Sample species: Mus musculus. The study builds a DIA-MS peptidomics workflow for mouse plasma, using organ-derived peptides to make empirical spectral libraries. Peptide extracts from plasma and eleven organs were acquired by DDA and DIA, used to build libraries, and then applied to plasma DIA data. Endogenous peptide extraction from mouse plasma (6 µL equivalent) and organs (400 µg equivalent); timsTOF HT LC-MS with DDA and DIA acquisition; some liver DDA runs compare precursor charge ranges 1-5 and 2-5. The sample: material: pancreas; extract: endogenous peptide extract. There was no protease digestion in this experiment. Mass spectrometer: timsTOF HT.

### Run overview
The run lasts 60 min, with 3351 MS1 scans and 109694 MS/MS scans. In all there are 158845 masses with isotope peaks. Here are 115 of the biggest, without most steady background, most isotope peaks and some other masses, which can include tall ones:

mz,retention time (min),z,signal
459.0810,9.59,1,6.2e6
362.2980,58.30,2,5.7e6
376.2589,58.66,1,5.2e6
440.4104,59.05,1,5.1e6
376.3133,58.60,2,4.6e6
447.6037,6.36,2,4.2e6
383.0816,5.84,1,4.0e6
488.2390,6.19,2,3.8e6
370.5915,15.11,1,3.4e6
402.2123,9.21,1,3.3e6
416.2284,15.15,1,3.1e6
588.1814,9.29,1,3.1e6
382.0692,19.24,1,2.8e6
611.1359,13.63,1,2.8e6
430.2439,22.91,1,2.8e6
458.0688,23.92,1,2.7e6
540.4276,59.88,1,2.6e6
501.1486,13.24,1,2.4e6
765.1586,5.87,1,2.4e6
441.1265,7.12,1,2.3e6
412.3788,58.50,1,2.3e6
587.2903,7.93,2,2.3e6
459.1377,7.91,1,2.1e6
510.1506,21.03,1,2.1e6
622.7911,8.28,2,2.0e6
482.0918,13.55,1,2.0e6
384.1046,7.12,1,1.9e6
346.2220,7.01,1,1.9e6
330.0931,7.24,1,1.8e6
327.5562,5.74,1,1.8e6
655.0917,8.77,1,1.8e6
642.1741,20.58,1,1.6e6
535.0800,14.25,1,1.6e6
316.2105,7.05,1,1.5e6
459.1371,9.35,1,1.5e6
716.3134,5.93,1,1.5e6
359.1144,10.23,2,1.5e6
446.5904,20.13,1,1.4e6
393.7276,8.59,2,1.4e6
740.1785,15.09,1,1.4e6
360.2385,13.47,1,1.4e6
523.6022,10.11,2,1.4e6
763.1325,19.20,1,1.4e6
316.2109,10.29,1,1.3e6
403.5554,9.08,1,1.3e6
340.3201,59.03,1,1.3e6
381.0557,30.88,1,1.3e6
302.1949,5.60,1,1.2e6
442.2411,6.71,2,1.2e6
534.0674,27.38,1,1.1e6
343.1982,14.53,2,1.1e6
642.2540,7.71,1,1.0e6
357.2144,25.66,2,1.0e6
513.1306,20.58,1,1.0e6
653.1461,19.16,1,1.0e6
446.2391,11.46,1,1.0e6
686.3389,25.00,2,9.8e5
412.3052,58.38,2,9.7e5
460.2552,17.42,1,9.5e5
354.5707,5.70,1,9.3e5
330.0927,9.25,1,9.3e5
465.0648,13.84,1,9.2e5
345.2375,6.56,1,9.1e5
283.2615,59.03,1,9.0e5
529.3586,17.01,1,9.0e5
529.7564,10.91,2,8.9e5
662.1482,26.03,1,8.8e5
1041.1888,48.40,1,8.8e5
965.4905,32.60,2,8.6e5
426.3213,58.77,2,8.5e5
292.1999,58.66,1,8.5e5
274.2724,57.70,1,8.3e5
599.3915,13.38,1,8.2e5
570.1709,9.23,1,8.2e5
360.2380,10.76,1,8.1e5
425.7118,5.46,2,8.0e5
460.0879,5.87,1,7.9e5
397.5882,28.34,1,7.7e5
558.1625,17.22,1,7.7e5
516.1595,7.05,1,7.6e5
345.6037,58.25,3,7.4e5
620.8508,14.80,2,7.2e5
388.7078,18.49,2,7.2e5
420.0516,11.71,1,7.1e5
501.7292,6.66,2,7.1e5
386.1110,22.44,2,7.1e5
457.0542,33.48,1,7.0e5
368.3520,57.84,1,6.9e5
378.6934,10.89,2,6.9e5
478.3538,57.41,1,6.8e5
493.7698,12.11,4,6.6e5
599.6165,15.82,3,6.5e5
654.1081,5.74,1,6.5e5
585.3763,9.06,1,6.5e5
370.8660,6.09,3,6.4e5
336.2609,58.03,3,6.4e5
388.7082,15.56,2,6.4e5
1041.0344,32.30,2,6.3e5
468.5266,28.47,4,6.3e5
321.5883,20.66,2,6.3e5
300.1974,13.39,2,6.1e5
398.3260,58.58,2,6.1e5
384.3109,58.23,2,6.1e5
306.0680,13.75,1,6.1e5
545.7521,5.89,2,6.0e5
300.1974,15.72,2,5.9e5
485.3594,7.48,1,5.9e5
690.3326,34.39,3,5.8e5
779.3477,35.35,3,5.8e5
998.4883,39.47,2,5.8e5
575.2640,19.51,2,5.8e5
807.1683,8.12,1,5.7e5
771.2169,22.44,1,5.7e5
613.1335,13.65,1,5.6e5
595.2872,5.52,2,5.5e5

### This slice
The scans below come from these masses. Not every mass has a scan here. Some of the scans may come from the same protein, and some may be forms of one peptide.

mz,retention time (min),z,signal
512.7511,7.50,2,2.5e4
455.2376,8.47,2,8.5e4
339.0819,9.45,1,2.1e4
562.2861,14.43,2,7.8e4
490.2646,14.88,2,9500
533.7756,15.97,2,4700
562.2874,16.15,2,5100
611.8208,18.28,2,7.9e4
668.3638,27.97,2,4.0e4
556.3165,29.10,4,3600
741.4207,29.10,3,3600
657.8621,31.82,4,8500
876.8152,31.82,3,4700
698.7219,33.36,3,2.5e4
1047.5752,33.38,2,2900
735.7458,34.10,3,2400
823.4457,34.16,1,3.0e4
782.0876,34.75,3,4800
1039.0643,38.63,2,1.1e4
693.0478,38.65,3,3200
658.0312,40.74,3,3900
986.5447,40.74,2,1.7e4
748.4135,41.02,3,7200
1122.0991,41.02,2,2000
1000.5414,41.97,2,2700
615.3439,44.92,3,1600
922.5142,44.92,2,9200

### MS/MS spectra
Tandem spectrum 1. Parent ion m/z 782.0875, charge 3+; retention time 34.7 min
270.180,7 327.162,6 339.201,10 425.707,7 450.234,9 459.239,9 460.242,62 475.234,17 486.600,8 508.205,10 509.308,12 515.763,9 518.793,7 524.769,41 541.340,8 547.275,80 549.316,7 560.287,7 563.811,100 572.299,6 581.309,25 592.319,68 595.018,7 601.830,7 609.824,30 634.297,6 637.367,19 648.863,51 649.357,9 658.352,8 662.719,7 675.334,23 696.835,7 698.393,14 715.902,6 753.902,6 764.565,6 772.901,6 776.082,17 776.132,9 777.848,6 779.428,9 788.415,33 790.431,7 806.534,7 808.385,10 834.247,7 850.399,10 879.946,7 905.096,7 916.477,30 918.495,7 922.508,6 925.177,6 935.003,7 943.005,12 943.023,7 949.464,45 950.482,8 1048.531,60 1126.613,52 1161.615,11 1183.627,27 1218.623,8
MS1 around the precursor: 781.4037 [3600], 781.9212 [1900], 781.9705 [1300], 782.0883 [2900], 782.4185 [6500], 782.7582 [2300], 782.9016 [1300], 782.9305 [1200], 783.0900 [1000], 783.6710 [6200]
Best match: SYQEKVDVVLGPIQLQSPSKE
Conf.: 0.99
Source protein: Scavenger receptor cysteine-rich domain-containing protein DMBT1 (Dmbt1, Q60997)
Interpreted peaks:
- 270.18: int. VLG
- 339.20: int. PIQ
- 425.71: b7^2+
- 450.23: y8-17^2+
- 460.24: y4
- 475.23: b8^2+
- 508.21: b4
- 515.76: b9-18^2+
- 524.77: b9^2+
- 547.28: y5
- 563.81: y10^2+
- 572.30: b10-18^2+
- 581.31: b10^2+
- 592.32: y11^2+
- 609.82: b11^2+
- 648.86: y12^2+
- 658.35: b12^2+
- 675.33: y6
- 698.39: y13^2+
- 776.08: p-18^3+
- 788.42: y7
- 850.40: b7
- 916.48: y8
- 943.01: b17^2+
- 949.46: b8
- 1048.53: b9
- 1126.61: y10
- 1161.62: b10
- 1183.63: y11
- 1218.62: b11

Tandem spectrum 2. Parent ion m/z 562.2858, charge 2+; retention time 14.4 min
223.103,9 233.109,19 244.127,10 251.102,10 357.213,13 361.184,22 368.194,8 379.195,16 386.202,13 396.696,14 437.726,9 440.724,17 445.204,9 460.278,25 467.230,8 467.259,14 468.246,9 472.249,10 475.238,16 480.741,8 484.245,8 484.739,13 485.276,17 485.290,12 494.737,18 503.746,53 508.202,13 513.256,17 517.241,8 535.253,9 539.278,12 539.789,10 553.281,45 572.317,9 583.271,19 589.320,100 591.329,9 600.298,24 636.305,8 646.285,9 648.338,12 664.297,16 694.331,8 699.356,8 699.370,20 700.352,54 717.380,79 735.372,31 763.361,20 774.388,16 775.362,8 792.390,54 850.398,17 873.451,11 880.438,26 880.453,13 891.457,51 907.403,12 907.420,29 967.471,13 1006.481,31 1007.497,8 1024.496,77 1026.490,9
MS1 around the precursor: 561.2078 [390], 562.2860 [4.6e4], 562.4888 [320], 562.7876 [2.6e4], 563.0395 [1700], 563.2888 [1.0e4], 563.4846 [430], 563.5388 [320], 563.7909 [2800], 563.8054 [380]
Best match: VGSYQEKVDV
Conf.: 0.99
Source protein: Scavenger receptor cysteine-rich domain-containing protein DMBT1 (Dmbt1, Q60997)
Interpreted peaks:
- 233.11: y2
- 244.13: b3
- 251.10: int. SY
- 357.21: int. EKV
- 368.19: int. QEK-18
- 386.20: int. QEK
- 396.70: b7^2+
- 437.73: b8-17^2+
- 440.72: y7^2+
- 460.28: y4
- 475.24: y8-18^2+
- 484.25: y8^2+
- 494.74: b9-18^2+
- 503.75: b9^2+
- 508.20: int. SYQE
- 517.24: b5-18
- 535.25: b5
- 553.28: p-18^2+
- 589.32: y5
- 646.29: b6-18
- 664.30: b6
- 699.37: y6-18
- 700.35: y6-17
- 717.38: y6
- 774.39: b7-18
- 775.36: b7-17
- 792.39: b7
- 873.45: b8-18
- 880.44: y7
- 891.46: b8
- 967.47: y8
- 1006.48: b9
- 1024.50: y9

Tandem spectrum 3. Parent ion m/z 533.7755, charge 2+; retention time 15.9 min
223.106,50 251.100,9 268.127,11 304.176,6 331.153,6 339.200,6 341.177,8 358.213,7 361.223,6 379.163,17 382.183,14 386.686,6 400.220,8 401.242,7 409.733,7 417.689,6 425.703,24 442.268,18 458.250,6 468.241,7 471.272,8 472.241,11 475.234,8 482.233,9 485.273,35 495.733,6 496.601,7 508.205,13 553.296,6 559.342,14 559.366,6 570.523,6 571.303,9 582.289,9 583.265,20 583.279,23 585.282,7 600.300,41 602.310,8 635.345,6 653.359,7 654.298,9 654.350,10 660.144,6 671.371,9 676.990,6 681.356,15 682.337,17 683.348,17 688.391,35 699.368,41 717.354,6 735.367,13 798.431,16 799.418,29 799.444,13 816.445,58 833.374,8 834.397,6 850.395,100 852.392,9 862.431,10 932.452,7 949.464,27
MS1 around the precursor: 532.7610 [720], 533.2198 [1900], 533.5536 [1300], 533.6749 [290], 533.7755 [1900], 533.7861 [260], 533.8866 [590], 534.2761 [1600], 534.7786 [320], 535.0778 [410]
Compared with scan 1, the neutral mass is about 1277.70 Da lighter. The peaks in common include scan 1's b4, b7, b7^2+, b8 and b8^2+.
Best match: SYQEKVDVV
Conf.: 0.99
Source protein: Scavenger receptor cysteine-rich domain-containing protein DMBT1 (Dmbt1, Q60997)
Interpreted peaks:
- 223.11: a2
- 251.10: b2
- 379.16: b3
- 400.22: y7-17^2+
- 425.70: b7^2+
- 442.27: int. KVDV
- 472.24: int. EKVD
- 475.23: b8^2+
- 485.27: int. QEKV
- 508.21: b4
- 559.34: y5
- 671.37: y6-17
- 688.39: y6
- 717.35: b6-18
- 735.37: b6
- 798.43: y7-18
- 799.42: y7-17
- 816.45: y7
- 833.37: b7-17
- 850.40: b7
- 932.45: b8-17
- 949.46: b8

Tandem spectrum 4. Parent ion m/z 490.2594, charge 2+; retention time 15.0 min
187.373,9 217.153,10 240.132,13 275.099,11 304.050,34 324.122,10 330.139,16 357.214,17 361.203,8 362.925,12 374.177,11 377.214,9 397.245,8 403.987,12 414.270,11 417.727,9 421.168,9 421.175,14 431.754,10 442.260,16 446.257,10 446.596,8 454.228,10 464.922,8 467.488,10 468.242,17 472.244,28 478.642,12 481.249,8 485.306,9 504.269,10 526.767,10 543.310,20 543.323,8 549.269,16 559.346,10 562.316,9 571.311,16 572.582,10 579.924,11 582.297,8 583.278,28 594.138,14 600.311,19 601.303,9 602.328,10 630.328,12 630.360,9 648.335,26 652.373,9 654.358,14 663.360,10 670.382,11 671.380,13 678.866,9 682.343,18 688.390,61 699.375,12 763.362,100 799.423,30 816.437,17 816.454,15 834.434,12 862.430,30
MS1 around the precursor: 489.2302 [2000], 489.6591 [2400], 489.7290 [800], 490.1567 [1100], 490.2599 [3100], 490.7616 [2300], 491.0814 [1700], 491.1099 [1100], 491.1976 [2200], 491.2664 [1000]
Relative to scan 3, this peptide measures about 87.03 Da lighter. Shared peaks include that scan's y5, y6 and y7. Shifted by that mass: scan 3's b4 to 421.18 (b3 here), b6 to 648.34 (b5 here), b7 to 763.36 (b6 here), b8 to 862.43 (b7 here).
Best match: YQEKVDVV
Conf.: 0.99
Source protein: Scavenger receptor cysteine-rich domain-containing protein DMBT1 (Dmbt1, Q60997)
Interpreted peaks:
- 217.15: y2
- 275.10: b2-17
- 357.21: int. EKV
- 421.18: b3
- 472.24: int. EKVD
- 481.25: p-18^2+
- 549.27: b4
- 559.35: y5
- 630.33: b5-18
- 648.34: b5
- 670.38: y6-18
- 688.39: y6
- 763.36: b6
- 799.42: y7-17
- 816.45: y7
- 834.43: a7
- 862.43: b7

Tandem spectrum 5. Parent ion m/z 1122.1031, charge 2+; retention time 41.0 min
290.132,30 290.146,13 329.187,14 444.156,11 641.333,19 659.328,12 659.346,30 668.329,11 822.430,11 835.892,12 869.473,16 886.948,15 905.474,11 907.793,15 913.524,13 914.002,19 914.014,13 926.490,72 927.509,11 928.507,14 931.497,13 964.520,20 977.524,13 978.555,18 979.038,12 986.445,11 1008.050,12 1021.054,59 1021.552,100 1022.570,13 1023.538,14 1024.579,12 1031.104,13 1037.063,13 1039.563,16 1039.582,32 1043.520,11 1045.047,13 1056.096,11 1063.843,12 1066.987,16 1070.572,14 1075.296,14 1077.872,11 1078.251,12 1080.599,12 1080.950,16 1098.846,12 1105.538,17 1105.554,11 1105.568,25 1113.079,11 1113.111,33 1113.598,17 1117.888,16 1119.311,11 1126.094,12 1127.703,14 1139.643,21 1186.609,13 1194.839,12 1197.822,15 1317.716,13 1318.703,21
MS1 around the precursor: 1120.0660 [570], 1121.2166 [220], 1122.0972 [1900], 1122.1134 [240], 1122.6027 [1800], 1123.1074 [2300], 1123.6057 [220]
Best match: VGSYQEKVDVVLGPIQLQSPS
Conf.: 0.90
Source protein: Scavenger receptor cysteine-rich domain-containing protein DMBT1 (Dmbt1, Q60997)
Interpreted peaks:
- 290.13: y3
- 641.33: y6-18
- 659.33: y6
- 659.35: b12^2+
- 869.47: y8
- 913.52: b17^2+
- 926.49: y9
- 977.52: b18^2+
- 1021.05: b19^2+
- 1021.55: y10-18
- 1022.57: y10-17
- 1039.58: y10
- 1105.55: b10
- 1113.08: p-18^2+
- 1113.60: p-17^2+
- 1186.61: b11-18
- 1317.72: b12

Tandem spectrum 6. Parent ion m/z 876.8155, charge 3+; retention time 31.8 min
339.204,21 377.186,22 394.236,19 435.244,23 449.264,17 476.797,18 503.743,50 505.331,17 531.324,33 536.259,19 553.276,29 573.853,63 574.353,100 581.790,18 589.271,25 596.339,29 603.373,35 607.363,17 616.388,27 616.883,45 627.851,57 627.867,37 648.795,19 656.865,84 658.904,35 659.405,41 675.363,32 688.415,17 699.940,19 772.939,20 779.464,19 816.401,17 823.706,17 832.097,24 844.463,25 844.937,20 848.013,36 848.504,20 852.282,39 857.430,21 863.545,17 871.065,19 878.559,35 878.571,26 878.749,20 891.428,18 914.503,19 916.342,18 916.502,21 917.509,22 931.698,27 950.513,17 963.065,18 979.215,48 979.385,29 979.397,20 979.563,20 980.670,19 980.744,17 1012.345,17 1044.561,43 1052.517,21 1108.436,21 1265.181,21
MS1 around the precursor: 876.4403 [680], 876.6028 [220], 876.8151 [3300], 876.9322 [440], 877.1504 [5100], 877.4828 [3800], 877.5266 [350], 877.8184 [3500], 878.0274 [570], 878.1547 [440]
Best match: VGSYQEKVDVVLGPIQLQSPSKEK
Conf.: 0.90
Source protein: Scavenger receptor cysteine-rich domain-containing protein DMBT1 (Dmbt1, Q60997)
Interpreted peaks:
- 503.74: b9^2+
- 553.28: b10^2+
- 627.85: y11^2+
- 675.36: y6
- 916.50: y8
- 917.51: y8 isotope
- 1044.56: y9
- 1265.18: y23^2+

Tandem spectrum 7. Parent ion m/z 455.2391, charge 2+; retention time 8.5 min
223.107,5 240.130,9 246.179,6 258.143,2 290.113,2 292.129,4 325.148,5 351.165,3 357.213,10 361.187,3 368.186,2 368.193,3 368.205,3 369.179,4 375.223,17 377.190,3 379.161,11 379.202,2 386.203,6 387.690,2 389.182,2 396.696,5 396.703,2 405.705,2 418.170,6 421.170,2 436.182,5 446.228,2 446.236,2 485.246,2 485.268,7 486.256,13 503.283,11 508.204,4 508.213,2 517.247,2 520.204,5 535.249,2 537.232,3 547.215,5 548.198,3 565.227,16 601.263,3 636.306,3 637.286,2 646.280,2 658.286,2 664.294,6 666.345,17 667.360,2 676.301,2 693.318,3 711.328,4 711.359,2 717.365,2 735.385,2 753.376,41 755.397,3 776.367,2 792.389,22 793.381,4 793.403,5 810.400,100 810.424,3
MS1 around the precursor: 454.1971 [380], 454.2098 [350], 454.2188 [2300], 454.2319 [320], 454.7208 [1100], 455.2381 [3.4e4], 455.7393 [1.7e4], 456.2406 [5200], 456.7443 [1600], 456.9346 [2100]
Compared with scan 2, this peptide measures about 214.09 Da lighter. Shared peaks include scan 2's b5, b6, b7 and b7^2+. Moved by the same mass: that scan's y4 to 246.18 (y2 here), y5 to 375.22 (y3 here), y6 to 503.28 (y4 here), y7 to 666.35 (y5 here), y8 to 753.38 (y6 here).
Best match: VGSYQEKV
Conf.: 0.99
Source protein: Scavenger receptor cysteine-rich domain-containing protein DMBT1 (Dmbt1, Q60997)
Interpreted peaks:
- 246.18: y2
- 258.14: int. EK
- 292.13: int. YQ
- 357.21: y3-18
- 368.19: y6-18^2+
- 368.19: int. QEK-18
- 375.22: y3
- 377.19: y6^2+
- 379.16: int. SYQ
- 386.20: int. QEK
- 387.69: b7-18^2+
- 389.18: b4-18
- 396.70: b7^2+
- 405.71: y7^2+
- 421.17: int. YQE
- 436.18: int. GSYQ
- 446.23: p-18^2+
- 485.27: y4-18
- 486.26: y4-17
- 503.28: y4
- 508.20: int. SYQE
- 535.25: b5
- 646.28: b6-18
- 664.29: b6
- 666.35: y5
- 753.38: y6
- 792.39: b7
- 793.38: y7-17
- 810.40: y7

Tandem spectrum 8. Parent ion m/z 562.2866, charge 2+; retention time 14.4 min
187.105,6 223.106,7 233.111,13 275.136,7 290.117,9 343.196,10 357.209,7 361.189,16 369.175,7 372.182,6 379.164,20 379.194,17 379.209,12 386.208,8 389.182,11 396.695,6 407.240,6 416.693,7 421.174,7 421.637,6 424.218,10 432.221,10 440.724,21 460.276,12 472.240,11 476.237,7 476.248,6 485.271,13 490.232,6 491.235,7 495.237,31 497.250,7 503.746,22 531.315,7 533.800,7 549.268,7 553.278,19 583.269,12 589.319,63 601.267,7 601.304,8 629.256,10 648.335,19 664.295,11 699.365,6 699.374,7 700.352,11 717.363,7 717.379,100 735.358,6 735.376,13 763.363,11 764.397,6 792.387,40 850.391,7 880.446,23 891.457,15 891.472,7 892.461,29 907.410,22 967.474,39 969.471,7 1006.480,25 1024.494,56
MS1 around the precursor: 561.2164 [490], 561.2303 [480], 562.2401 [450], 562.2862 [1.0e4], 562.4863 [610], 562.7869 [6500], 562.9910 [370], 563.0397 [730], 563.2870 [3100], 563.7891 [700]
Same precursor as scan 2 and at about the same time. The peaks in common include that scan's y2, y4, y5, y6, y7, y7^2+, y8 and y9.
Best match: VGSYQEKVDV
Conf.: 0.99
Source protein: Scavenger receptor cysteine-rich domain-containing protein DMBT1 (Dmbt1, Q60997)
Interpreted peaks:
- 233.11: y2
- 343.20: int. KVD
- 379.16: int. SYQ
- 389.18: b4-18
- 396.70: b7^2+
- 421.17: int. YQE
- 440.72: y7^2+
- 460.28: y4
- 472.24: int. EKVD
- 485.27: int. QEKV
- 495.24: b9-17^2+
- 503.75: b9^2+
- 549.27: int. YQEK
- 553.28: p-18^2+
- 589.32: y5
- 664.30: b6
- 699.37: y6-18
- 700.35: y6-17
- 717.38: y6
- 764.40: a7
- 792.39: b7
- 880.45: y7
- 891.46: b8
- 967.47: y8
- 1006.48: b9
- 1024.49: y9

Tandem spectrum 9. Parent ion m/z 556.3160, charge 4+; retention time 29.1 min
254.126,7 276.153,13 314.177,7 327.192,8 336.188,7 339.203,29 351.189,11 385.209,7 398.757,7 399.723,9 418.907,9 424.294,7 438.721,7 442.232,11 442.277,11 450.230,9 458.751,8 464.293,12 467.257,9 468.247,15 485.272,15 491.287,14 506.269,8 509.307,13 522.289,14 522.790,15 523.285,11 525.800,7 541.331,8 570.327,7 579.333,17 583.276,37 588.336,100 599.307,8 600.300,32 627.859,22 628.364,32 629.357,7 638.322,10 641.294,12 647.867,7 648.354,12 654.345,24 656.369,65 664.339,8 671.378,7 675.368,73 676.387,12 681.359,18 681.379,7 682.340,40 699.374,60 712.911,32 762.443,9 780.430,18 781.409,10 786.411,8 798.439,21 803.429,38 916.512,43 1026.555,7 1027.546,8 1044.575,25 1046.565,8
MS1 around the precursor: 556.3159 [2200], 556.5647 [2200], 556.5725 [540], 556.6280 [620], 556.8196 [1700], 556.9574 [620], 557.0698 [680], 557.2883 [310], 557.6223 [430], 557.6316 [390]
Relative to scan 6, this peptide measures about 406.19 Da lighter. Shared peaks include that scan's y6, y8, y9 and y11^2+.
Best match: QEKVDVVLGPIQLQSPSKEK
Conf.: 0.99
Source protein: Scavenger receptor cysteine-rich domain-containing protein DMBT1 (Dmbt1, Q60997)
Interpreted peaks:
- 276.15: y2
- 339.20: int. PIQ
- 399.72: b7^2+
- 418.91: y11^3+
- 442.23: int. PSKE
- 467.26: b4-18
- 468.25: b4-17
- 485.27: b4
- 491.29: y4
- 522.79: y9^2+
- 570.33: y5-18
- 579.33: y10^2+
- 583.28: b5-17
- 588.34: y5
- 600.30: b5
- 627.86: y11^2+
- 628.36: y11^2+ isotope
- 656.37: y12^2+
- 671.38: a6
- 675.37: y6
- 681.36: b6-18
- 682.34: b6-17
- 699.37: b6
- 712.91: y13^2+
- 762.44: y14^2+
- 780.43: b7-18
- 781.41: b7-17
- 786.41: y7-17
- 798.44: b7
- 803.43: y7
- 916.51: y8
- 1026.56: y9-18
- 1027.55: y9-17
- 1044.58: y9

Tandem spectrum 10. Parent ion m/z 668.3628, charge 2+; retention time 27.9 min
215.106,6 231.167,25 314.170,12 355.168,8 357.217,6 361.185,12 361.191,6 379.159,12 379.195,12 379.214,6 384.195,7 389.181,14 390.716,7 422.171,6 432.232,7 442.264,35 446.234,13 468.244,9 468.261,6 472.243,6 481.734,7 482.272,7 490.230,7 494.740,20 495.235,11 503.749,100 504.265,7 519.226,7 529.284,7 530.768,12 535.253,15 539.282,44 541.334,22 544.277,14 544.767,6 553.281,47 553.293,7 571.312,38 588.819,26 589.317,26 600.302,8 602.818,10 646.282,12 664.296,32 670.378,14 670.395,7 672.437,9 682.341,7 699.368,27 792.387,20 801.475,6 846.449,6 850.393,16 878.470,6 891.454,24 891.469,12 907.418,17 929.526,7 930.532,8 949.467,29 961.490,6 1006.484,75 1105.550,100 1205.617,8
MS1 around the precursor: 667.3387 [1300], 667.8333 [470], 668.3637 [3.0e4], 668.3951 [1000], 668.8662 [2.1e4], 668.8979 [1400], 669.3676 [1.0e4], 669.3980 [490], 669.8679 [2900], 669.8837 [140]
Compared with scan 8, the neutral mass is about 212.15 Da heavier. The peaks in common include scan 8's b6, b7, b8, b9 and b9^2+. Shifted by that mass: that scan's y4 to 672.44 (y6 here), y5 to 801.48 (y7 here), y6 to 929.53 (y8 here).
Best match: VGSYQEKVDVVL
Conf.: 0.99
Source protein: Scavenger receptor cysteine-rich domain-containing protein DMBT1 (Dmbt1, Q60997)
Interpreted peaks:
- 231.17: y2
- 314.17: int. VDV
- 357.22: int. EKV
- 389.18: b4-18
- 442.26: int. KVDV
- 446.23: b8^2+
- 472.24: int. EKVD
- 494.74: b9-18^2+
- 495.24: b9-17^2+
- 503.75: b9^2+
- 535.25: b5
- 544.28: b10-18^2+
- 544.77: b10-17^2+
- 553.28: b10^2+
- 602.82: b11^2+
- 646.28: b6-18
- 664.30: b6
- 672.44: y6
- 792.39: b7
- 801.48: y7
- 891.45: b8
- 929.53: y8
- 930.53: y8 isotope
- 1006.48: b9
- 1105.55: b10

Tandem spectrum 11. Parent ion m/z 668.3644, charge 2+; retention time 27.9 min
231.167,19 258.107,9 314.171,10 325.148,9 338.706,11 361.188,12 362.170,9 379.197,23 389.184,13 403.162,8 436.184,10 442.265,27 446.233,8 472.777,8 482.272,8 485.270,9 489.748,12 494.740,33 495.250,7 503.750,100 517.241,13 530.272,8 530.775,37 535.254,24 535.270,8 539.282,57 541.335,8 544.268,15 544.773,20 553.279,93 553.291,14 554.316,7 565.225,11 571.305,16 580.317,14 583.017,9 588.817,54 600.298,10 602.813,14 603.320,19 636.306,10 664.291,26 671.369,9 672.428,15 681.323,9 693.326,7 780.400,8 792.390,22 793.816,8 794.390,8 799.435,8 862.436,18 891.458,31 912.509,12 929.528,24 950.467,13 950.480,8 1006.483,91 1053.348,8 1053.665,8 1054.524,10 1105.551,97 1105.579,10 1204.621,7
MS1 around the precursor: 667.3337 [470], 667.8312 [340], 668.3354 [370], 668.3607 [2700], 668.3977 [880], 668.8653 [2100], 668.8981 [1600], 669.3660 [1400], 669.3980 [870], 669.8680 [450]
The same precursor as scan 10 and at about the same time. Recurring here: that scan's b9, b9^2+, b10, b10^2+, b11^2+, y2, y6 and y8.
Best match: VGSYQEKVDVVL
Conf.: 0.99
Source protein: Scavenger receptor cysteine-rich domain-containing protein DMBT1 (Dmbt1, Q60997)
Interpreted peaks:
- 231.17: y2
- 258.11: int. QE
- 314.17: int. VDV
- 389.18: b4-18
- 436.18: int. GSYQ
- 442.27: int. KVDV
- 446.23: b8^2+
- 485.27: int. QEKV
- 494.74: b9-18^2+
- 503.75: b9^2+
- 517.24: b5-18
- 535.25: b5
- 544.27: b10-18^2+
- 544.77: b10-17^2+
- 553.28: b10^2+
- 602.81: b11^2+
- 603.32: b11^2+ isotope
- 664.29: b6
- 672.43: y6
- 792.39: b7
- 891.46: b8
- 912.51: y8-17
- 929.53: y8
- 1006.48: b9
- 1105.55: b10
- 1204.62: b11

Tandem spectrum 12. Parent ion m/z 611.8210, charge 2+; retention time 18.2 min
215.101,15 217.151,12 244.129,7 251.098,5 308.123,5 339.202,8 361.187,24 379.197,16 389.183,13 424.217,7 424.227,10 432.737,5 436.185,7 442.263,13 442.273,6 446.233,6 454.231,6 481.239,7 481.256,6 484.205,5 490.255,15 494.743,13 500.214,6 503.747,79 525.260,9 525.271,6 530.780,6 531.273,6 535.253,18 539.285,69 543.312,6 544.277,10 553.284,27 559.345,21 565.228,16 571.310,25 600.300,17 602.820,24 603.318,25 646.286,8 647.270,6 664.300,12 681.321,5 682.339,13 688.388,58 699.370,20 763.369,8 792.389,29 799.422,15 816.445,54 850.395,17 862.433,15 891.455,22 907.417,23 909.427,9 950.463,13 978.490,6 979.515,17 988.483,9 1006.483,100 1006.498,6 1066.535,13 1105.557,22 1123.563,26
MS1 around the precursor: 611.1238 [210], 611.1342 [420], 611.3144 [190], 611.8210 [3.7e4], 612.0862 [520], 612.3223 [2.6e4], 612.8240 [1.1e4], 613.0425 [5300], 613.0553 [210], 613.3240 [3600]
Compared with scan 8, the neutral mass is about 99.07 Da heavier. Shared peaks include scan 8's b6, b7, b8, b9 and b9^2+. Shifted by that mass, divided by the ion's charge: scan 8's b7^2+ to 446.23 (b8^2+ here), y4 to 559.35 (y5 here), y5 to 688.39 (y6 here), y6 to 816.45 (y7 here), y7 to 979.52 (y8 here).
Best match: VGSYQEKVDVV
Conf.: 0.99
Source protein: Scavenger receptor cysteine-rich domain-containing protein DMBT1 (Dmbt1, Q60997)
Interpreted peaks:
- 215.10: int. VD
- 217.15: y2
- 244.13: b3
- 308.12: int. GSY
- 389.18: b4-18
- 436.19: int. GSYQ
- 442.26: int. KVDV
- 446.23: b8^2+
- 481.26: y8-18^2+
- 490.26: y8^2+
- 494.74: b9-18^2+
- 503.75: b9^2+
- 525.26: y9-17^2+
- 535.25: b5
- 544.28: b10-18^2+
- 553.28: b10^2+
- 559.35: y5
- 602.82: p-18^2+
- 603.32: p-18^2+ isotope
- 646.29: b6-18
- 647.27: b6-17
- 664.30: b6
- 688.39: y6
- 792.39: b7
- 799.42: y7-17
- 816.45: y7
- 891.46: b8
- 978.49: a9
- 979.52: y8
- 988.48: b9-18
- 1006.48: b9
- 1066.54: y9
- 1105.56: b10
- 1123.56: y10

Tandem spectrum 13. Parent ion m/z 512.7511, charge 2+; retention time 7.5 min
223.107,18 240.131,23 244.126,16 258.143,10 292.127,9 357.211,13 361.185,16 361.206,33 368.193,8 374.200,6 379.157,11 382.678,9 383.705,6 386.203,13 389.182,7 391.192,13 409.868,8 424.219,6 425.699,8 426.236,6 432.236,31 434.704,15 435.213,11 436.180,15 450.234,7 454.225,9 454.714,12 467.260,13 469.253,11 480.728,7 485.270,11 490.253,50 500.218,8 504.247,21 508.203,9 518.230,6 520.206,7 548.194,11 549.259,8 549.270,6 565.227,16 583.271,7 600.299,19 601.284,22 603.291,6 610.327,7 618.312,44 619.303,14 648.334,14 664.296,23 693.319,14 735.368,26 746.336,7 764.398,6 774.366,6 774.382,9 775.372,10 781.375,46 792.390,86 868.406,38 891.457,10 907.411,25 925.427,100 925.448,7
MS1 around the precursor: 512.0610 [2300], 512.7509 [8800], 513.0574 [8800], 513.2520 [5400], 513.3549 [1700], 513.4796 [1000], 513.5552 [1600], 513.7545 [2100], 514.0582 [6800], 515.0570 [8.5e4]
Against scan 2, the neutral mass is about 99.07 Da lighter. Recurring here: that scan's b3, b6, b7 and b8. Moved by the same mass, divided by the ion's charge: scan 2's y4 to 361.21 (y3 here), y5 to 490.25 (y4 here), y6 to 618.31 (y5 here), y7 to 781.38 (y6 here), y7^2+ to 391.19 (y6^2+ here).
Best match: VGSYQEKVD
Conf.: 0.99
Source protein: Scavenger receptor cysteine-rich domain-containing protein DMBT1 (Dmbt1, Q60997)
Interpreted peaks:
- 244.13: b3
- 292.13: int. YQ
- 357.21: int. EKV
- 361.21: y3
- 368.19: int. QEK-18
- 382.68: y6-17^2+
- 386.20: int. QEK
- 389.18: b4-18
- 391.19: y6^2+
- 425.70: y7-18^2+
- 434.70: y7^2+
- 485.27: int. QEKV
- 490.25: y4
- 508.20: int. SYQE
- 518.23: b5-17
- 549.27: int. YQEK
- 600.30: y5-18
- 601.28: y5-17
- 618.31: y5
- 664.30: b6
- 764.40: a7
- 774.38: b7-18
- 775.37: b7-17
- 781.38: y6
- 792.39: b7
- 868.41: y7
- 891.46: b8
- 907.41: y8-18
- 925.43: y8

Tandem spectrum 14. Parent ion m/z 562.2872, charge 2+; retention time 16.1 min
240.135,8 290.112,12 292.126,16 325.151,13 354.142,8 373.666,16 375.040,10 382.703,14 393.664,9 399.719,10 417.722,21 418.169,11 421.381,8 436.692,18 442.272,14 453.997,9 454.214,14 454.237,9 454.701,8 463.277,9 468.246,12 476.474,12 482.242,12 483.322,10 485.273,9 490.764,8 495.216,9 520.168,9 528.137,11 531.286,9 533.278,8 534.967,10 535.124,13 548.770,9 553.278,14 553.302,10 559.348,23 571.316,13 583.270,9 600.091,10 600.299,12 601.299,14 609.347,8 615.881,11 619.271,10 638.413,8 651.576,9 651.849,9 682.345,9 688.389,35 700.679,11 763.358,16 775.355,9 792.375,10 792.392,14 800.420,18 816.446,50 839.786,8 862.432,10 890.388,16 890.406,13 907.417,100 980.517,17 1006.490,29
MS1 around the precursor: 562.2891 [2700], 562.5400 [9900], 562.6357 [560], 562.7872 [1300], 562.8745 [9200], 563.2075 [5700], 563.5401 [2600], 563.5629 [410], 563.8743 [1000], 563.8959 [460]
Compared with scan 3, this peptide measures about 57.02 Da heavier. The peaks in common include that scan's y5, y6 and y7. Shifted by that mass, divided by the ion's charge: scan 3's b6 to 792.39 (b7 here), b7 to 907.42 (b8 here), b7^2+ to 454.21 (b8^2+ here), b8 to 1006.49 (b9 here).
Best match: GSYQEKVDVV
Conf.: 0.99
Source protein: Scavenger receptor cysteine-rich domain-containing protein DMBT1 (Dmbt1, Q60997)
Interpreted peaks:
- 290.11: b3-18
- 399.72: y7-18^2+
- 418.17: b4-18
- 454.21: b8^2+
- 485.27: int. QEKV
- 553.28: p-18^2+
- 559.35: y5
- 688.39: y6
- 775.36: b7-17
- 792.39: b7
- 816.45: y7
- 890.39: b8-17
- 907.42: b8
- 1006.49: b9

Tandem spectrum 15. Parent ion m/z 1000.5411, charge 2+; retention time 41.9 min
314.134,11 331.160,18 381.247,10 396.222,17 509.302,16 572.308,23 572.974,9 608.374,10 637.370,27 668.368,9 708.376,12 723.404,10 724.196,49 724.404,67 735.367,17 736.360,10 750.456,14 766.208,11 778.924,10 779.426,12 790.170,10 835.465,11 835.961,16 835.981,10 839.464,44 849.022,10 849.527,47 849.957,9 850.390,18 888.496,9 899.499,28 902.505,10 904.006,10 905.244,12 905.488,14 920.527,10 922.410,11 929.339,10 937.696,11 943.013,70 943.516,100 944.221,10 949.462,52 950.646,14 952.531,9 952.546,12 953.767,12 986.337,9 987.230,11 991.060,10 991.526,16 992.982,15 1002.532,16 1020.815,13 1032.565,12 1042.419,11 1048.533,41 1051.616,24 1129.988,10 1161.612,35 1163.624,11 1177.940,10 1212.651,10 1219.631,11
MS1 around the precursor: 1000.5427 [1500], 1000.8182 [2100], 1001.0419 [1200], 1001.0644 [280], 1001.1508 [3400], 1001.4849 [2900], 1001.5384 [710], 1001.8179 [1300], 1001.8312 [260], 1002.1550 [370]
Against scan 1, this peptide measures about 344.17 Da lighter. The peaks in common include scan 1's b7, b8, b9, b10 and b17^2+. Moved by the same mass: that scan's y6 to 331.16 (y3 here), y8 to 572.31 (y5 here), y11 to 839.46 (y8 here).
Best match: SYQEKVDVVLGPIQLQSP
Conf.: 0.99
Source protein: Scavenger receptor cysteine-rich domain-containing protein DMBT1 (Dmbt1, Q60997)
Interpreted peaks:
- 314.13: y3-17
- 331.16: y3
- 381.25: int. LGPI
- 396.22: int. GPIQ
- 572.31: y5
- 668.37: y6-17
- 735.37: b6
- 778.92: b14^2+
- 779.43: b14^2+ isotope
- 835.47: b15^2+
- 835.96: b15^2+ isotope
- 839.46: y8
- 850.39: b7
- 899.50: b16^2+
- 943.01: b17^2+
- 943.52: b17^2+ isotope
- 949.46: b8
- 952.55: y9
- 991.53: p-18^2+
- 1048.53: b9
- 1051.62: y10
- 1161.61: b10

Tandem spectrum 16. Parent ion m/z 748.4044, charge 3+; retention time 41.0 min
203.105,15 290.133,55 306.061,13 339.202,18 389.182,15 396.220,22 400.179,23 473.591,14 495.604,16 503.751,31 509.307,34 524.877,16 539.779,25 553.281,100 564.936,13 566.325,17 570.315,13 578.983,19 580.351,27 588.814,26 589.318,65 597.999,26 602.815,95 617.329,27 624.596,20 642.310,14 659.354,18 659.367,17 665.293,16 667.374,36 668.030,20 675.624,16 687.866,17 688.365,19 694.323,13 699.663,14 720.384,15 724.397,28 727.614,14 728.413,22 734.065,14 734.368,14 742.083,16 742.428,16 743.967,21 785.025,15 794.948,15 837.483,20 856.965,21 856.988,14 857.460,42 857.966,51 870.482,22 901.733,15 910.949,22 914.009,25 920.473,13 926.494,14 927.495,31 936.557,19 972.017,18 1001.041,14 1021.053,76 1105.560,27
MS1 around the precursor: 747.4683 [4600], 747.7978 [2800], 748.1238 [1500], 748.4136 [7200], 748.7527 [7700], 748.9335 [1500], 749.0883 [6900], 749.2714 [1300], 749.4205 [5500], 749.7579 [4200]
Same neutral mass as scan 5, in a different charge state and at about the same time. Recurring here: scan 5's b10, b12^2+, b19^2+, y3 and y9.
Best match: VGSYQEKVDVVLGPIQLQSPS
Conf.: 0.90
Source protein: Scavenger receptor cysteine-rich domain-containing protein DMBT1 (Dmbt1, Q60997)
Interpreted peaks:
- 203.11: y2
- 290.13: y3
- 339.20: int. PIQ
- 389.18: b4-18
- 400.18: y4-18
- 503.75: b9^2+
- 553.28: b10^2+
- 602.82: b11^2+
- 642.31: y6-17
- 659.35: b12^2+
- 667.37: int. PIQLQS
- 687.87: b13^2+
- 688.37: b13^2+ isotope
- 856.97: b16^2+
- 857.46: b16^2+ isotope
- 857.97: b16^2+ 2nd isotope
- 926.49: y9
- 1021.05: b19^2+
- 1105.56: b10

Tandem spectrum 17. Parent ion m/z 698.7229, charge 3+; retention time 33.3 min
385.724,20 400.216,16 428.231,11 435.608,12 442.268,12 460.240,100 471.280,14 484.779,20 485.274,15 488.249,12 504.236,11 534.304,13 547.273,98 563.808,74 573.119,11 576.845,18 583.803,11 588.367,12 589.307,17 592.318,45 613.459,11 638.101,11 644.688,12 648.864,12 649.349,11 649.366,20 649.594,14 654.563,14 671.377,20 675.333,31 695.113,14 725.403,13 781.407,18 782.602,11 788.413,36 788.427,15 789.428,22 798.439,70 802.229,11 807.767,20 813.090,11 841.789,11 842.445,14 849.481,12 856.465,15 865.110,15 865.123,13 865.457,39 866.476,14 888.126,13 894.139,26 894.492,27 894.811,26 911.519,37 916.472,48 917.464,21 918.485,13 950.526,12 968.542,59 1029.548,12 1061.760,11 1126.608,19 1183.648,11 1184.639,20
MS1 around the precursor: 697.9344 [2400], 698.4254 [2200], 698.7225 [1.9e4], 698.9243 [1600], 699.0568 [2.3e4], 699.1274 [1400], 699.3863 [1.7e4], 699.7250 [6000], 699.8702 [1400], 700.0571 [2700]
Against scan 9, this peptide measures about 128.09 Da lighter. The peaks in common include scan 9's b4 and b7. Moved by the same mass: scan 9's y5 to 460.24 (y4 here), y6 to 547.27 (y5 here), y7 to 675.33 (y6 here), y8 to 788.41 (y7 here), y9 to 916.47 (y8 here).
Best match: QEKVDVVLGPIQLQSPSKE
Conf.: 0.99
Source protein: Scavenger receptor cysteine-rich domain-containing protein DMBT1 (Dmbt1, Q60997)
Interpreted peaks:
- 400.22: int. SPSK
- 442.27: int. KVDV
- 460.24: y4
- 484.78: b9^2+
- 485.27: b4
- 547.27: y5
- 563.81: y10^2+
- 583.80: y11-17^2+
- 592.32: y11^2+
- 648.86: y12^2+
- 675.33: y6
- 781.41: b7-17
- 788.41: y7
- 798.44: b7
- 866.48: b16^2+
- 894.49: b8-17
- 911.52: b8
- 916.47: y8
- 950.53: b9-18
- 968.54: b9
- 1029.55: y9
- 1126.61: y10

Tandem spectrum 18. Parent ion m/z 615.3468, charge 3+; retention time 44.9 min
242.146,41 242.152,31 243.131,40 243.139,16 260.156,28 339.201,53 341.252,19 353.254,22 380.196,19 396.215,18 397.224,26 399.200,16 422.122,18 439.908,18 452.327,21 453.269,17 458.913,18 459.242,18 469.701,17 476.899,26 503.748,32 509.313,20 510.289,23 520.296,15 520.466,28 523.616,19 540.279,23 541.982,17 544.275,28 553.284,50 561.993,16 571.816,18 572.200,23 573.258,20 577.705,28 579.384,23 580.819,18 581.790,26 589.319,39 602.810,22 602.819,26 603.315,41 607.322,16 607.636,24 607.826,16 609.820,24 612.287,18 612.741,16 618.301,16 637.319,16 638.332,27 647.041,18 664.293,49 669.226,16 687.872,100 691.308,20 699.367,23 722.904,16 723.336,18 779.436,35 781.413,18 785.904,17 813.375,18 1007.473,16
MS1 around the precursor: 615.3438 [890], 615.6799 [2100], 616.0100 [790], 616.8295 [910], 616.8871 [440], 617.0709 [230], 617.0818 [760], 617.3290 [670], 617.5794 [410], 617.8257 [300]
Relative to scan 16, the neutral mass is about 399.17 Da lighter. The peaks in common include that scan's b9^2+, b10^2+, b11^2+ and b13^2+.
Best match: VGSYQEKVDVVLGPIQL
Conf.: 0.90
Source protein: Scavenger receptor cysteine-rich domain-containing protein DMBT1 (Dmbt1, Q60997)
Interpreted peaks:
- 242.15: y2-18
- 243.13: y2-17
- 260.16: y2
- 339.20: int. PIQ
- 453.27: y4-17
- 503.75: b9^2+
- 510.29: y5-17
- 544.28: b10-18^2+
- 553.28: b10^2+
- 602.81: b11^2+
- 664.29: b6
- 687.87: b13^2+

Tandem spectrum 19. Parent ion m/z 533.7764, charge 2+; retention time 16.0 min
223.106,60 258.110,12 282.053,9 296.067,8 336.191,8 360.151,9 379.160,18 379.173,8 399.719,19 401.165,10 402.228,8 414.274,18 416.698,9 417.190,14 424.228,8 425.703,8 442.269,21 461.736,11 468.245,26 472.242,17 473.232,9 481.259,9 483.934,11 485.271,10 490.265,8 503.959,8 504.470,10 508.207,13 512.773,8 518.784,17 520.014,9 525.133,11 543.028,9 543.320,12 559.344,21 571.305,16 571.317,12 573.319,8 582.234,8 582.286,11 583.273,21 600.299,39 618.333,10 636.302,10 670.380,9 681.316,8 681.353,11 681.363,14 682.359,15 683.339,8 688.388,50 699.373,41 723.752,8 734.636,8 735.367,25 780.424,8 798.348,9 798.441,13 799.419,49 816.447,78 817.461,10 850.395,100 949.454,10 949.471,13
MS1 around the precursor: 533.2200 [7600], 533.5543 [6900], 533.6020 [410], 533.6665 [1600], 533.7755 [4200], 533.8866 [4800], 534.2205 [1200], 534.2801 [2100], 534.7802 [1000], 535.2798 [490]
Same precursor as scan 3 and at about the same time. Recurring here: that scan's b4, b6, b7, b7^2+, b8, y5, y6 and y7.
Best match: SYQEKVDVV
Conf.: 0.99
Source protein: Scavenger receptor cysteine-rich domain-containing protein DMBT1 (Dmbt1, Q60997)
Interpreted peaks:
- 223.11: a2
- 258.11: int. QE
- 379.16: b3
- 399.72: y7-18^2+
- 416.70: b7-18^2+
- 417.19: b7-17^2+
- 425.70: b7^2+
- 442.27: int. KVDV
- 472.24: int. EKVD
- 481.26: y8-18^2+
- 485.27: int. QEKV
- 490.27: y8^2+
- 508.21: b4
- 559.34: y5
- 636.30: b5
- 670.38: y6-18
- 688.39: y6
- 735.37: b6
- 798.44: y7-18
- 799.42: y7-17
- 816.45: y7
- 850.40: b7
- 949.47: b8

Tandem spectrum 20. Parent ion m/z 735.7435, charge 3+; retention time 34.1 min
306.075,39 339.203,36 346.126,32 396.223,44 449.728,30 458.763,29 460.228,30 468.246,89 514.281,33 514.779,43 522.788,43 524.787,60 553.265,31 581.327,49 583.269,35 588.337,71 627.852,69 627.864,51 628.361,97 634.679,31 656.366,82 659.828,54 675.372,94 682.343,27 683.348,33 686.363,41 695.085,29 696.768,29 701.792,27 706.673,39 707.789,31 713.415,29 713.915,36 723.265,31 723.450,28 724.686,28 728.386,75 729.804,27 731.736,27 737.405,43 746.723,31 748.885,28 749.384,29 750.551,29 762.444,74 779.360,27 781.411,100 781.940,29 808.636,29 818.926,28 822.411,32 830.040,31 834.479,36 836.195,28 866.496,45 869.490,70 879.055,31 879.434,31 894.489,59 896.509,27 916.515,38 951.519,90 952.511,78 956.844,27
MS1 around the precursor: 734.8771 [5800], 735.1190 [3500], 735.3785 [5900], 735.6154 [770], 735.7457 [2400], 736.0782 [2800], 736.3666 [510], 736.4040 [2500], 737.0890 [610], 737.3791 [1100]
Compared with scan 9, the neutral mass is about 17.03 Da lighter. The peaks in common include scan 9's y5, y6, y8, y9^2+, y11^2+, y12^2+ and y14^2+. Moved by the same mass: scan 9's b4 to 468.25, b5 to 583.27, b6 to 682.34, b7 to 781.41.
Best match: [Gln->pyro-Glu]-QEKVDVVLGPIQLQSPSKEK
Conf.: 0.99
Source protein: Scavenger receptor cysteine-rich domain-containing protein DMBT1 (Dmbt1, Q60997)
Interpreted peaks:
- 339.20: int. PIQ
- 396.22: int. GPIQ
- 458.76: y8^2+
- 468.25: b4
- 514.28: y9-17^2+
- 522.79: y9^2+
- 524.79: b10^2+
- 581.33: b11^2+
- 583.27: b5
- 588.34: y5
- 627.85: y11^2+
- 656.37: y12^2+
- 675.37: y6
- 682.34: b6
- 762.44: y14^2+
- 781.41: b7
- 866.50: a8
- 869.49: y16^2+
- 894.49: b8
- 916.52: y8
- 951.52: b9

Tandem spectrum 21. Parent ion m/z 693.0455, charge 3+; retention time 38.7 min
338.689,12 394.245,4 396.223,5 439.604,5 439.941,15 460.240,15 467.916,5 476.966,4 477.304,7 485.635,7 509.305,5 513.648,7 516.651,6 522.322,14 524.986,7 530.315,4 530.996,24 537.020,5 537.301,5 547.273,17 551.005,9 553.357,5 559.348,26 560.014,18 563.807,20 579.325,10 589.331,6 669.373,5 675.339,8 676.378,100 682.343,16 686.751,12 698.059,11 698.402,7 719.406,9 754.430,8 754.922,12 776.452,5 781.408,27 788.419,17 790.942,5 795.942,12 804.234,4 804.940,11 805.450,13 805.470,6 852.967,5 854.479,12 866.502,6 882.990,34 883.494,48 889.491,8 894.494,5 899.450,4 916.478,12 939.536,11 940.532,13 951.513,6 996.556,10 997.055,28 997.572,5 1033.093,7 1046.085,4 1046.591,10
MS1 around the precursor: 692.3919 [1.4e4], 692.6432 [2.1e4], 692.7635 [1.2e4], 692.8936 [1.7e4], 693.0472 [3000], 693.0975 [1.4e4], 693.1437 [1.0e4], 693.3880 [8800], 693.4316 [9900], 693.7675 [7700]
Against scan 17, this peptide measures about 17.03 Da lighter. Recurring here: that scan's y4, y5, y6, y7, y8 and y10^2+. Shifted by that mass: scan 17's b7 to 781.41, b8 to 894.49, b9 to 951.51.
Best match: [Gln->pyro-Glu]-QEKVDVVLGPIQLQSPSKE
Conf.: 0.99
Source protein: Scavenger receptor cysteine-rich domain-containing protein DMBT1 (Dmbt1, Q60997)
Interpreted peaks:
- 396.22: int. GPIQ
- 460.24: y4
- 547.27: y5
- 563.81: y10^2+
- 675.34: y6
- 682.34: b6
- 698.40: y13^2+
- 781.41: b7
- 788.42: y7
- 805.45: y15^2+
- 866.50: a8
- 894.49: b8
- 899.45: y8-17
- 916.48: y8
- 951.51: b9

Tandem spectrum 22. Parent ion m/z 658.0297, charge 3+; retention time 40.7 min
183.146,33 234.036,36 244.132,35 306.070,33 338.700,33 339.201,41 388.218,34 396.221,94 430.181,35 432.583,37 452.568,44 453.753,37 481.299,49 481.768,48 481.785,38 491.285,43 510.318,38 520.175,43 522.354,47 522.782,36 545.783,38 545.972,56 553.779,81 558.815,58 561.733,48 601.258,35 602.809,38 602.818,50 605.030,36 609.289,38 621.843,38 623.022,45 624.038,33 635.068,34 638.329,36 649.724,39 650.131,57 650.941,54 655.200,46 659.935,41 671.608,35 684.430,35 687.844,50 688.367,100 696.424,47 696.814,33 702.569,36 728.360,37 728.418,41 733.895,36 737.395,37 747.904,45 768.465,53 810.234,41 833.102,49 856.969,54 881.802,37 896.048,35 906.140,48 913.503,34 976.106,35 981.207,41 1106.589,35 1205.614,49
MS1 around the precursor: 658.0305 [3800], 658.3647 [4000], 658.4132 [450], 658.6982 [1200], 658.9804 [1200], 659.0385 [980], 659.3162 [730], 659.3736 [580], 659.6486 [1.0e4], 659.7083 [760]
Best match: VGSYQEKVDVVLGPIQLQ
Conf.: 0.90
Source protein: Scavenger receptor cysteine-rich domain-containing protein DMBT1 (Dmbt1, Q60997)
Interpreted peaks:
- 244.13: b3
- 388.22: y3
- 602.82: b11^2+
- 768.47: y7
- 856.97: b16^2+
- 913.50: b17^2+

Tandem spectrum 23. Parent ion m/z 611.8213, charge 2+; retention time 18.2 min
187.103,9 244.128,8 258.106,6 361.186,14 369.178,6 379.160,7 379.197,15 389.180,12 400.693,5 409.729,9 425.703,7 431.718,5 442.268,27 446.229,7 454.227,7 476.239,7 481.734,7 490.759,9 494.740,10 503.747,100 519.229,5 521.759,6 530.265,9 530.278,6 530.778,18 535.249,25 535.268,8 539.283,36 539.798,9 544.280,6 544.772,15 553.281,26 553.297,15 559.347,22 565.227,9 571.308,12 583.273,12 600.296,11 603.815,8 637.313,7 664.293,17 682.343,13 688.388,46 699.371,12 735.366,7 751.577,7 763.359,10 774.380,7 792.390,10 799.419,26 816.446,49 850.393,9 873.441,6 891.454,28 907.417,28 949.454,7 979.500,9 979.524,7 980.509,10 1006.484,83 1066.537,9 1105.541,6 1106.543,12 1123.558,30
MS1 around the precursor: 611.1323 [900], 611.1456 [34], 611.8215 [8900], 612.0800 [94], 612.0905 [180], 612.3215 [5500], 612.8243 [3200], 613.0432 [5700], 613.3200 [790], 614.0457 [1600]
The same precursor as scan 12 and at about the same time. Recurring here: scan 12's b10, b10^2+, y5, y6, y7, y8, y9 and y10.
Best match: VGSYQEKVDVV
Conf.: 0.99
Source protein: Scavenger receptor cysteine-rich domain-containing protein DMBT1 (Dmbt1, Q60997)
Interpreted peaks:
- 244.13: b3
- 258.11: int. QE
- 379.16: int. SYQ
- 389.18: b4-18
- 442.27: int. KVDV
- 446.23: b8^2+
- 494.74: b9-18^2+
- 503.75: b9^2+
- 535.25: b5
- 544.28: b10-18^2+
- 544.77: b10-17^2+
- 553.28: b10^2+
- 559.35: y5
- 664.29: b6
- 688.39: y6
- 774.38: b7-18
- 792.39: b7
- 799.42: y7-17
- 816.45: y7
- 873.44: b8-18
- 891.45: b8
- 979.50: y8
- 980.51: y8 isotope
- 1006.48: b9
- 1066.54: y9
- 1105.54: b10
- 1106.54: y10-17
- 1123.56: y10

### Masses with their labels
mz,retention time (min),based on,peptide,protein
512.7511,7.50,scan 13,VGSYQEKVD,Dmbt1
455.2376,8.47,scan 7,VGSYQEKV,Dmbt1
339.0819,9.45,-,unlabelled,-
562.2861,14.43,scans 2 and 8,VGSYQEKVDV,Dmbt1
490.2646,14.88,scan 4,YQEKVDVV,Dmbt1
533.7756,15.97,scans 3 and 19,SYQEKVDVV,Dmbt1
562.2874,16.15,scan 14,GSYQEKVDVV,Dmbt1
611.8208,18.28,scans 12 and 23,VGSYQEKVDVV,Dmbt1
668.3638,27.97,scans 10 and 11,VGSYQEKVDVVL,Dmbt1
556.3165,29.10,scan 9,QEKVDVVLGPIQLQSPSKEK,Dmbt1
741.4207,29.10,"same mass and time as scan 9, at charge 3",QEKVDVVLGPIQLQSPSKEK,Dmbt1
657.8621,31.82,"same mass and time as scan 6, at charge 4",VGSYQEKVDVVLGPIQLQSPSKEK,Dmbt1
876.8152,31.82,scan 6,VGSYQEKVDVVLGPIQLQSPSKEK,Dmbt1
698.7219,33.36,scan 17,QEKVDVVLGPIQLQSPSKE,Dmbt1
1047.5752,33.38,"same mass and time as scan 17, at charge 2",QEKVDVVLGPIQLQSPSKE,Dmbt1
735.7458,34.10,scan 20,[Gln->pyro-Glu]-QEKVDVVLGPIQLQSPSKEK,Dmbt1
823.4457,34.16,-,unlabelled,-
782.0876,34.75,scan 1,SYQEKVDVVLGPIQLQSPSKE,Dmbt1
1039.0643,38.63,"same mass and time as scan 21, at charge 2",[Gln->pyro-Glu]-QEKVDVVLGPIQLQSPSKE,Dmbt1
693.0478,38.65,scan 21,[Gln->pyro-Glu]-QEKVDVVLGPIQLQSPSKE,Dmbt1
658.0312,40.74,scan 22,VGSYQEKVDVVLGPIQLQ,Dmbt1
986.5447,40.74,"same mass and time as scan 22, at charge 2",VGSYQEKVDVVLGPIQLQ,Dmbt1
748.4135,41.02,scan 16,VGSYQEKVDVVLGPIQLQSPS,Dmbt1
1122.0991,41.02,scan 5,VGSYQEKVDVVLGPIQLQSPS,Dmbt1
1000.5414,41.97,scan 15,SYQEKVDVVLGPIQLQSP,Dmbt1
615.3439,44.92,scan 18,VGSYQEKVDVVLGPIQL,Dmbt1
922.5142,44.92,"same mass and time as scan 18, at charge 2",VGSYQEKVDVVLGPIQL,Dmbt1

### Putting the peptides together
- Scans 1, 2, 3, 4, 5, 6, 7, 8, 9, 10, 11, 12, 13, 14, 15, 16, 17, 18, 19, 20, 21, 22 and 23: 16 peptides of Scavenger receptor cysteine-rich domain-containing protein DMBT1 (Dmbt1, Q60997). These scans cover residues 2004-2027 of its 2085 residues.